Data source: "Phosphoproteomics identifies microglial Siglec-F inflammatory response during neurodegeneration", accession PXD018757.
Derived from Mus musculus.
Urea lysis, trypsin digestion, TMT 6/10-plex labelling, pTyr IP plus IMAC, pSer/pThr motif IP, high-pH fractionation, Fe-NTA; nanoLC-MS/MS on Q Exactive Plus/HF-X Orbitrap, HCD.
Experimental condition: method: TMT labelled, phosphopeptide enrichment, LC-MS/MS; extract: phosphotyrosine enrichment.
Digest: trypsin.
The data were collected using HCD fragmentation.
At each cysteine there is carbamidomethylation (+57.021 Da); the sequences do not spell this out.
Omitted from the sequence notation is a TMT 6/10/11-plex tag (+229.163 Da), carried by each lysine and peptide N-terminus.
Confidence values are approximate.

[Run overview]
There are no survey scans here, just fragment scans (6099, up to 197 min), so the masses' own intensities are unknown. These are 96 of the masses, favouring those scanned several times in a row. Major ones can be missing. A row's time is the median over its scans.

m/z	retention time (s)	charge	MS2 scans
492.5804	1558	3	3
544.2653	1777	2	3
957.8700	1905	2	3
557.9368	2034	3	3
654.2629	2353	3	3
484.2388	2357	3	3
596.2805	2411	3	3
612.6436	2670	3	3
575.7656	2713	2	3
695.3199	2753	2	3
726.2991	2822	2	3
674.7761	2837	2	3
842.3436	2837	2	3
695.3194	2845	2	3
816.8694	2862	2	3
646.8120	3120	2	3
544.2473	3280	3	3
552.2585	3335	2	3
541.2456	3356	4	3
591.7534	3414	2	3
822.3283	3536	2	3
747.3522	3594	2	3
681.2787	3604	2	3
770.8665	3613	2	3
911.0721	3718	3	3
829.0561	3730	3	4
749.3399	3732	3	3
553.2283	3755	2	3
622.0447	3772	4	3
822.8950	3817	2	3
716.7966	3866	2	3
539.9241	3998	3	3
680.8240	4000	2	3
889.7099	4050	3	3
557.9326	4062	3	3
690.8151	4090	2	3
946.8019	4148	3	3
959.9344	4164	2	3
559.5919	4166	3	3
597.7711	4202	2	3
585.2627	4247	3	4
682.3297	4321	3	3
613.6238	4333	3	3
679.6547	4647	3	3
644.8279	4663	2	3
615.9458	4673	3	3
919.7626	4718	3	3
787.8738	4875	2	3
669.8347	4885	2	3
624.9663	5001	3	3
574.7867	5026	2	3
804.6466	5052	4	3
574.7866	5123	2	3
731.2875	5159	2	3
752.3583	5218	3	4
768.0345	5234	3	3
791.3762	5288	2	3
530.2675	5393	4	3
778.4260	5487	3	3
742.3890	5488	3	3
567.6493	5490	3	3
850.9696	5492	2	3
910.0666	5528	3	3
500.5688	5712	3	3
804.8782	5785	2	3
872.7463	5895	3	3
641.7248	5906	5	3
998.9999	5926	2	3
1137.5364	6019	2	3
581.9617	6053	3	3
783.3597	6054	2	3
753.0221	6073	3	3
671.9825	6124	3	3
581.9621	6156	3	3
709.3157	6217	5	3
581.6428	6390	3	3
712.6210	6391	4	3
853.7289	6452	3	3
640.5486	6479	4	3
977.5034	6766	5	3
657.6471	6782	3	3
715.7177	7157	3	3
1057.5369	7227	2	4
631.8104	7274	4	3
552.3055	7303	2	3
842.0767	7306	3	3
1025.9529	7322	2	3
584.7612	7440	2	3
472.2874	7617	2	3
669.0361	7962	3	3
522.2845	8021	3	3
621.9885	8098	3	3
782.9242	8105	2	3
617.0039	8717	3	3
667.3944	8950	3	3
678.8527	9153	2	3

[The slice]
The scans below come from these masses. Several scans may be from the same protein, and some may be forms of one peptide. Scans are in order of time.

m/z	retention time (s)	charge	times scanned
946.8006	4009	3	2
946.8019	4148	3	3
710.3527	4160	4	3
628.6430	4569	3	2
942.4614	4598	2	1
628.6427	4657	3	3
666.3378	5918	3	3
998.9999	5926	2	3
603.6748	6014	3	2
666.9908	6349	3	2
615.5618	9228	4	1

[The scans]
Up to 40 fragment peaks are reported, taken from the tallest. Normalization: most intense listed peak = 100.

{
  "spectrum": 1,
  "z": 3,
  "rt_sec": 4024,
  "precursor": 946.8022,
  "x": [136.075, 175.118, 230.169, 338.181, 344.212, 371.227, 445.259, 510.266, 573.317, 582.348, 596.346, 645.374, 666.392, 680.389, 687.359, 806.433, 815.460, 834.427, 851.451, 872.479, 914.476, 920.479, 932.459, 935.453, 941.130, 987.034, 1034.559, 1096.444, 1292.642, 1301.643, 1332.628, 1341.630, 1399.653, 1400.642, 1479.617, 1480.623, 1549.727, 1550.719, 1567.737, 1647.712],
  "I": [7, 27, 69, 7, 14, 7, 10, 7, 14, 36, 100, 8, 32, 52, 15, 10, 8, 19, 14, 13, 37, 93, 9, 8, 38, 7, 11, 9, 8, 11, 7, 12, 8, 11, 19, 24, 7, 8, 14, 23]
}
Suggested sequence: NTQNFKPAPATNTQNY[+79.9663]ATYR
Probability: 90%
Competing matches: NTQNFKPAPATNT[+79.9663]QNYATYR (confidence 5%)
The site of the modification is ambiguous.
Annotation (first sequence): {"b6++": 596.35, "tag ion": 230.17, "b8++": 680.39, "precursor-NH3+++": 941.13, "y1": 175.12, "y12 isotope": 1480.62, "y14": 1647.71, "b5": 834.43, "y12": 1479.62, "b4": 687.36, "b1": 344.21, "b3": 573.32, "b2": 445.26, "a5": 806.43, "y8": 1096.44, "imm(Y)": 136.08, "y4": 510.27, "y2": 338.18}

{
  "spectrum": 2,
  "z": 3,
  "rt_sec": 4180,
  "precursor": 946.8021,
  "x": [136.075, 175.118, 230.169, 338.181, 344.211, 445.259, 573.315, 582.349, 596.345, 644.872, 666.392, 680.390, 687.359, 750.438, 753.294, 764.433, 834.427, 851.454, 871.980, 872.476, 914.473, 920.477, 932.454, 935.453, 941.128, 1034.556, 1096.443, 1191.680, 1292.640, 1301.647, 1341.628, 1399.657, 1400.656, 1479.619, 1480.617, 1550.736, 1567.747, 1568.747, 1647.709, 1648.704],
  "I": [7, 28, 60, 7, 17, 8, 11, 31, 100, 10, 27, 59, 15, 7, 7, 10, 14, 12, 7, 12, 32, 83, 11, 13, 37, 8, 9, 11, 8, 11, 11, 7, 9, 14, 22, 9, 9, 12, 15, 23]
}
The same precursor as scan 1, but 3 min later. Recurring here: scan 1's b5, b6++, b8++, y1, y2, y8, y12 and y14.
Suggested sequence: NTQNFKPAPATNTQNY[+79.9663]ATYR
Probability: 90%
Competing matches: NTQNFKPAPATNTQNYATY[+79.9663]R (confidence 5%)
The site of the modification is ambiguous.
Annotation (first sequence): {"b6++": 596.35, "tag ion": 230.17, "b8++": 680.39, "precursor-NH3+++": 941.13, "y1": 175.12, "y14 isotope": 1648.70, "y12 isotope": 1480.62, "b1": 344.21, "y14": 1647.71, "b4": 687.36, "b5": 834.43, "y12": 1479.62, "b12++ isotope": 872.48, "b3": 573.32, "b6": 1191.68, "b10++": 764.43, "b7++": 644.87, "y8": 1096.44, "b15-H2O++": 1034.56, "b2": 445.26, "y5": 753.29, "y2": 338.18, "b12++": 871.98, "imm(Y)": 136.08}

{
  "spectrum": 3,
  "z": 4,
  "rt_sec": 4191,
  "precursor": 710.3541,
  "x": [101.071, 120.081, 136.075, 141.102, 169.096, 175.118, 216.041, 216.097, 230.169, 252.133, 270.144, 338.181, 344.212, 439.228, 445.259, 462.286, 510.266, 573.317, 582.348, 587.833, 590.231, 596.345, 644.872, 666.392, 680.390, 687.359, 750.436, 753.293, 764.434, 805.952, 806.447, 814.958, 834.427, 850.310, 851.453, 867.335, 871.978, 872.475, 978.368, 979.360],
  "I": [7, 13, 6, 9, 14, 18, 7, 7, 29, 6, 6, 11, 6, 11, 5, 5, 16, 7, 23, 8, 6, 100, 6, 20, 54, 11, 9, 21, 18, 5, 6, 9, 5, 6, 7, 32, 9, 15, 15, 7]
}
The same neutral mass as scan 1, at another charge, but 3 min later. The peaks in common include scan 1's b3, b4, b5, b6++, b8++, y1, y2 and y4.
Suggested sequence: NTQNFKPAPATNTQNY[+79.9663]ATYR
Probability: 90%
Competing matches: NTQNFKPAPATNTQNYATY[+79.9663]R (confidence 5%)
The site of the modification is ambiguous.
Annotation (first sequence): {"b6++": 596.35, "b8++": 680.39, "y6": 867.34, "tag ion": 230.17, "y5": 753.29, "y1": 175.12, "b10++": 764.43, "y4": 510.27, "y7-NH3": 978.37, "b12++ isotope": 872.48, "internal-PA": 169.10, "imm(F)": 120.08, "b4": 687.36, "y3": 439.23, "y2": 338.18, "b11++": 814.96, "internal-PA-CO": 141.10, "b12++": 871.98, "b6-NH3++": 587.83, "internal-TN": 216.10, "imm(Q)": 101.07, "imm(Y(ph))": 216.04, "b3": 573.32, "internal-PAT-H2O": 252.13, "b11-NH3++": 806.45, "y6-NH3": 850.31, "internal-PAT": 270.14, "imm(Y)": 136.08, "b7++": 644.87, "b1": 344.21, "b2": 445.26, "b5": 834.43, "b11-H2O++": 805.95}

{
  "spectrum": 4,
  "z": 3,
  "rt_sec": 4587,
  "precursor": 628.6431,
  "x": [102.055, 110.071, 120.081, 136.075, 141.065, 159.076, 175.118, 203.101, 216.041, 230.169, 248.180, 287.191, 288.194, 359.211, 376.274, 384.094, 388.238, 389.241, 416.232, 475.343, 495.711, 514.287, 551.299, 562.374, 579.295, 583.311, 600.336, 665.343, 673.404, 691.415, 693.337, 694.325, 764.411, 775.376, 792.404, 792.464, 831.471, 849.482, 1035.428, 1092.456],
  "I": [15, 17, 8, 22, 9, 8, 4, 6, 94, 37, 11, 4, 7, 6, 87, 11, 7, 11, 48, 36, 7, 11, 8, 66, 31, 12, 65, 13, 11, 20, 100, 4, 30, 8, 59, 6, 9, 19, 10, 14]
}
Suggested sequence: EGYNVY[+79.9663]GTESVK
Probability: 99%
Annotation: {"b4": 693.34, "imm(Y(ph))": 216.04, "y1": 376.27, "y3": 562.37, "b5": 792.40, "b2": 416.23, "tag ion": 230.17, "y2": 475.34, "b3": 579.30, "a5": 764.41, "imm(Y)": 136.08, "y4": 691.42, "y6": 849.48, "imm(E)": 102.06, "b7": 1092.46, "a4": 665.34, "y4-H2O": 673.40, "b6": 1035.43, "y6-H2O": 831.47, "internal-GT-H2O": 141.07, "a3": 551.30, "b5-NH3": 775.38, "internal-GT": 159.08, "a2": 388.24, "b1": 359.21, "y5": 792.46}

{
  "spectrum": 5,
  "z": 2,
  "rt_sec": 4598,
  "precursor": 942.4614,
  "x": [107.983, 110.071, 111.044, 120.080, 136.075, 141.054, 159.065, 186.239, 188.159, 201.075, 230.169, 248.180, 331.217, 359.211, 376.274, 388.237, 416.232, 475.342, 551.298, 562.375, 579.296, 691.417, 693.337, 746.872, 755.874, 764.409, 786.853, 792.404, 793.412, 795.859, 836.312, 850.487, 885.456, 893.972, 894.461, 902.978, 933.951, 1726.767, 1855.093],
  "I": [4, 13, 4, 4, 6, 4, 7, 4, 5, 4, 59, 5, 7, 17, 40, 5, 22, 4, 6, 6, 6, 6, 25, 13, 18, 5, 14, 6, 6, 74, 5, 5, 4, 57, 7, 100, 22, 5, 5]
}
Same neutral mass as scan 4, at another charge and at about the same time. Recurring here: scan 4's b2, b3, b4, b5, y1, y2, y3 and y4.
Suggested sequence: EGYNVY[+79.9663]GTESVK
Probability: 90%
Competing matches: EGYNVYGT[+79.9663]ESVK (confidence 10%)
The site of the modification is ambiguous.
Annotation (first sequence): {"tag ion": 230.17, "y1": 376.27, "b4": 693.34, "precursor-NH3++": 933.95, "b2": 416.23, "b1": 359.21, "a1": 331.22, "a3": 551.30, "y4": 691.42, "b3": 579.30, "imm(Y)": 136.08, "b5": 792.40, "y3": 562.38, "a5": 764.41, "a2": 388.24, "y2": 475.34}

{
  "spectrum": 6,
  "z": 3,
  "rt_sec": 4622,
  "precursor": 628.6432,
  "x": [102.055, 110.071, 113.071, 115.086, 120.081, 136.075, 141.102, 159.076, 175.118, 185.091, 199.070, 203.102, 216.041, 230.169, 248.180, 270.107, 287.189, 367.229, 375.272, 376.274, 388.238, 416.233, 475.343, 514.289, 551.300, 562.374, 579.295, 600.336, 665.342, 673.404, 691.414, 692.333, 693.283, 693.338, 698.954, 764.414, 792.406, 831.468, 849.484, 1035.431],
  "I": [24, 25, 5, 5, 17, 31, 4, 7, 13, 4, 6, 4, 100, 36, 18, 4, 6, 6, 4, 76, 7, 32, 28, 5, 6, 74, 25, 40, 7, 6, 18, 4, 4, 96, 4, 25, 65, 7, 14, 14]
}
The same precursor as scan 4. Recurring here: scan 4's b4, b5, b6, y1, y2, y3, y4 and y6.
Suggested sequence: EGYNVY[+79.9663]GTESVK
Probability: 99%
Annotation: {"imm(Y(ph))": 216.04, "b4": 693.34, "y1": 376.27, "y3": 562.37, "b5": 792.41, "tag ion": 230.17, "b2": 416.23, "imm(Y)": 136.08, "y2": 475.34, "a5": 764.41, "b3": 579.30, "imm(E)": 102.06, "y4": 691.41, "y6": 849.48, "b6": 1035.43, "a4": 665.34, "a2": 388.24, "internal-GT": 159.08, "y6-H2O": 831.47, "y4-H2O": 673.40, "a3": 551.30}

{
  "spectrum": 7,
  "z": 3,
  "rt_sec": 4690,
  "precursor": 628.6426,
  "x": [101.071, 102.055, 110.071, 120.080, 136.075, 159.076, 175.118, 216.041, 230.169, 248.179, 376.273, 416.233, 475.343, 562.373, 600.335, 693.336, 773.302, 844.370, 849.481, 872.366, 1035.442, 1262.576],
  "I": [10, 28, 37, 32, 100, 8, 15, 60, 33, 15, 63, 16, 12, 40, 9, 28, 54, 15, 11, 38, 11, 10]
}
The same precursor as scan 4, but 2 min later. A modification may sit on another residue here, which would move the fragments between the two sites. The peaks in common include scan 4's b2, b6, y1, y2, y3 and y6.
Suggested sequence: EGY[+79.9663]NVYGTESVK
Probability: 99%
Annotation: {"imm(Y)": 136.08, "y1": 376.27, "imm(Y(ph))": 216.04, "b4": 773.30, "y3": 562.37, "b5": 872.37, "tag ion": 230.17, "imm(E)": 102.06, "b2": 416.23, "a5": 844.37, "y2": 475.34, "b6": 1035.44, "y6": 849.48, "internal-GT": 159.08}

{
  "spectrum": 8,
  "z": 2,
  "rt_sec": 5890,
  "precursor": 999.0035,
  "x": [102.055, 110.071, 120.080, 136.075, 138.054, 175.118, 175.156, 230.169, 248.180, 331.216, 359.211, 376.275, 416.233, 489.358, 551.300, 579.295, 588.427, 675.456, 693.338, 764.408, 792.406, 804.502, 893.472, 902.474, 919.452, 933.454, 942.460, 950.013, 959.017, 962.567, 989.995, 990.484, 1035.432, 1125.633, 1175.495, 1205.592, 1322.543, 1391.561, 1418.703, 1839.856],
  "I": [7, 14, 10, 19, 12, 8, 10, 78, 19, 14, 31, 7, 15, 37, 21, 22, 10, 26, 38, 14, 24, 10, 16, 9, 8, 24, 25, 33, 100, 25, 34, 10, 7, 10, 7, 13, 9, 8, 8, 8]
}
Compared with scan 5, the neutral mass is about 113.08 Da heavier. The peaks in common include that scan's b1, b2, b3, b4 and b5. Shifted by that mass: scan 5's y1 to 489.36 (y2 here), y2 to 588.43 (y3 here), y3 to 675.46 (y4 here), y4 to 804.50 (y5 here).
Suggested sequence: EGYNVY[+79.9663]GTESVKI
Probability: 99%
Annotation: {"tag ion": 230.17, "b4": 693.34, "y2": 489.36, "precursor-H2O++": 990.00, "precursor-H3PO4++": 950.01, "b1": 359.21, "y4": 675.46, "y7": 962.57, "b5": 792.41, "b12++": 933.45, "b3": 579.30, "a3": 551.30, "imm(Y)": 136.08, "b2": 416.23, "a1": 331.22, "a5": 764.41, "y8": 1205.59, "precursor-NH3++": 990.48, "y3": 588.43, "y5": 804.50, "b9": 1322.54, "y10": 1418.70, "b10-H2O": 1391.56, "imm(E)": 102.06, "b6": 1035.43, "b8-H2O": 1175.50}

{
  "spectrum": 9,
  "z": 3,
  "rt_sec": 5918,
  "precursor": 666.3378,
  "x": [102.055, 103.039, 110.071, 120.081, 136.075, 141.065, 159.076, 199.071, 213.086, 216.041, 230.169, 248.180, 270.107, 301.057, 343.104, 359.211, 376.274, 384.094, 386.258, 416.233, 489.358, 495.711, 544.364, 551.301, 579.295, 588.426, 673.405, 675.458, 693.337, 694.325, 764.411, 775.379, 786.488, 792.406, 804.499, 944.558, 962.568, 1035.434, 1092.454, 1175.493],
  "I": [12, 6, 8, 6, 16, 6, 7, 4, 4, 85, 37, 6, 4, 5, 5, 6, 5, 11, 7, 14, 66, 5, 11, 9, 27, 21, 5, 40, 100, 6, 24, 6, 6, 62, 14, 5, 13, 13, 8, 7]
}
Same neutral mass as scan 8, in a different charge state and at about the same time. The peaks in common include scan 8's b4, b5, b6, y2, y3, y4, y5 and y7.
Suggested sequence: EGYNVY[+79.9663]GTESVKI
Probability: 99%
Annotation: {"b4": 693.34, "imm(Y(ph))": 216.04, "y2": 489.36, "b5": 792.41, "y4": 675.46, "tag ion": 230.17, "b3": 579.30, "a5": 764.41, "y3": 588.43, "imm(Y)": 136.08, "y5": 804.50, "b2": 416.23, "y7": 962.57, "b6": 1035.43, "imm(E)": 102.06, "internal-SVK": 544.36, "a3": 551.30, "b7": 1092.45, "b8-H2O": 1175.49, "internal-GT": 159.08, "y5-H2O": 786.49, "b1": 359.21, "internal-GT-H2O": 141.07, "b5-NH3": 775.38, "y7-H2O": 944.56, "internal-VY[+79.9663]": 343.10, "internal-Y[+79.9663]G": 301.06, "internal-ESVK": 673.41}

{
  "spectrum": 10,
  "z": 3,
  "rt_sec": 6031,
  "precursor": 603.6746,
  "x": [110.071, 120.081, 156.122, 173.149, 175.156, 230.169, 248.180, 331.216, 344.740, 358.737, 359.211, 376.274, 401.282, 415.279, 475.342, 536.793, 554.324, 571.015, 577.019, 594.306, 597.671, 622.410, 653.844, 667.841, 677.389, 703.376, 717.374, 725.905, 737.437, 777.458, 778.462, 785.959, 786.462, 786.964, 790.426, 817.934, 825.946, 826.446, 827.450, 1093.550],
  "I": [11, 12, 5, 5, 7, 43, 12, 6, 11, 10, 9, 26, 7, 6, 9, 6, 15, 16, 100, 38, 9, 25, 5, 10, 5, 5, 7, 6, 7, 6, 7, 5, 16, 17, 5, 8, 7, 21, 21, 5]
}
Suggested sequence: EKLY[+79.9663]DFVK
Probability: 99%
Annotation: {"tag ion": 230.17, "b5++": 594.31, "y1": 376.27, "y3": 622.41, "precursor-H3PO4+++": 571.02, "imm(F)": 120.08, "b2++": 358.74, "b6++": 667.84, "b1": 359.21, "y2": 475.34, "precursor-H2O+++": 597.67, "y4": 737.44, "b7++": 717.37, "b3++": 415.28, "b4++": 536.79, "a1": 331.22, "y7++": 725.91, "y6": 1093.55}

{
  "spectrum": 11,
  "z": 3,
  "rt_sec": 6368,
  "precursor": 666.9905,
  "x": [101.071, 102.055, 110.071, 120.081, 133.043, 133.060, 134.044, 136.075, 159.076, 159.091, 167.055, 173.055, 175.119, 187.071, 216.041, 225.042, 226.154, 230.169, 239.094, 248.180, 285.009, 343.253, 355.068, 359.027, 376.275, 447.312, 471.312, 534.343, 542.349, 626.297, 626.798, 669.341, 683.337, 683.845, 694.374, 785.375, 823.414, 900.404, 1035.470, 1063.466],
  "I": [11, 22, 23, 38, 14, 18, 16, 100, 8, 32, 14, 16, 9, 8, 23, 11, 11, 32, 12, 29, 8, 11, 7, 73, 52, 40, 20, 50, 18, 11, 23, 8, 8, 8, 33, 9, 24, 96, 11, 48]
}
Suggested sequence: IQAY[+79.9663]DYLECSAK
Probability: 99%
Annotation: {"imm(Y)": 136.08, "b5": 900.40, "y1": 376.28, "y3": 534.34, "b6": 1063.47, "y2": 447.31, "y4": 694.37, "tag ion": 230.17, "y5": 823.41, "imm(Y(ph))": 216.04, "imm(E)": 102.06, "b2": 471.31, "b3": 542.35, "imm(C(cam))": 133.04, "imm(Q)": 101.07, "b1": 343.25, "a6": 1035.47, "b4": 785.38, "internal-SA": 159.08}

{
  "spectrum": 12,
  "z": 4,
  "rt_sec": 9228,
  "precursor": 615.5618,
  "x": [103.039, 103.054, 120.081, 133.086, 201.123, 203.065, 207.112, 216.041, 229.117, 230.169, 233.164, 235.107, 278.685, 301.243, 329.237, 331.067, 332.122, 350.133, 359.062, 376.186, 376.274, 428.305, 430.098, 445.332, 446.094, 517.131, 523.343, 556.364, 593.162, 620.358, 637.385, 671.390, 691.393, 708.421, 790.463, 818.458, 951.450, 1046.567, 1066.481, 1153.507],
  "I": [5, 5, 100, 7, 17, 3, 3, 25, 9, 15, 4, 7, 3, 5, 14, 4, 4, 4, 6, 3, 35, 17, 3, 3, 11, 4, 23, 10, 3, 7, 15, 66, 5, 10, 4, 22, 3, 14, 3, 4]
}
Suggested sequence: VVQDFIDIFSDY[+79.9663]ANFK
Probability: 98%
Annotation: {"imm(F)": 120.08, "b4": 671.39, "y1": 376.27, "imm(Y(ph))": 216.04, "y2": 523.34, "b5": 818.46, "internal-ID-CO": 201.12, "b2": 428.31, "y3": 637.39, "tag ion": 230.17, "b1": 329.24, "b7": 1046.57, "internal-SDY[+79.9663]": 446.09, "b3": 556.36, "y4": 708.42, "internal-ID": 229.12, "y3-NH3": 620.36, "internal-FS": 235.11, "internal-DY[+79.9663]": 359.06, "y4-NH3": 691.39, "a1": 301.24, "internal-DY[+79.9663]-CO": 331.07, "y7": 1153.51, "a5": 790.46, "internal-FSD-H2O": 332.12, "internal-FSD": 350.13, "internal-SDY[+79.9663]A": 517.13, "internal-SD": 203.07, "internal-DFI": 376.19, "internal-FS-CO": 207.11, "internal-FSDY[+79.9663]": 593.16, "y5": 951.45, "internal-DY[+79.9663]A": 430.10, "y6": 1066.48}

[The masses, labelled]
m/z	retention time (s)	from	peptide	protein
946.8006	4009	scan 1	NTQNFKPAPATNTQNY[+79.9663]ATYR (site uncertain)	Gria3
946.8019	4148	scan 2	NTQNFKPAPATNTQNY[+79.9663]ATYR (site uncertain)	Gria3
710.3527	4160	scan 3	NTQNFKPAPATNTQNY[+79.9663]ATYR (site uncertain)	Gria3
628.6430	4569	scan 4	EGYNVY[+79.9663]GTESVK	Gria3
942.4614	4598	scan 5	EGYNVY[+79.9663]GTESVK (site uncertain)	Gria3
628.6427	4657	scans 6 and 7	EGYNVY[+79.9663]GTESVK	Gria3
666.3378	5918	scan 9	EGYNVY[+79.9663]GTESVKI	Gria3
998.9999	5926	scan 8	EGYNVY[+79.9663]GTESVKI	Gria3
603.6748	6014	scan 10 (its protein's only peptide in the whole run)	EKLY[+79.9663]DFVK	Inpp5d (rests on one peptide)
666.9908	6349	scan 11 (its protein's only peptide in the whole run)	IQAY[+79.9663]DYLECSAK	Rhob (rests on one peptide)
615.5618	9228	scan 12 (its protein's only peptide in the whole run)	VVQDFIDIFSDY[+79.9663]ANFK	Ptpre (rests on one peptide)

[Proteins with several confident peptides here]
- Scans 1, 2, 3, 4, 5, 6, 7, 8 and 9: 3 peptides of Glutamate receptor 3 (Gria3, Q9Z2W9). These scans cover residues 856-888 of its 888 residues.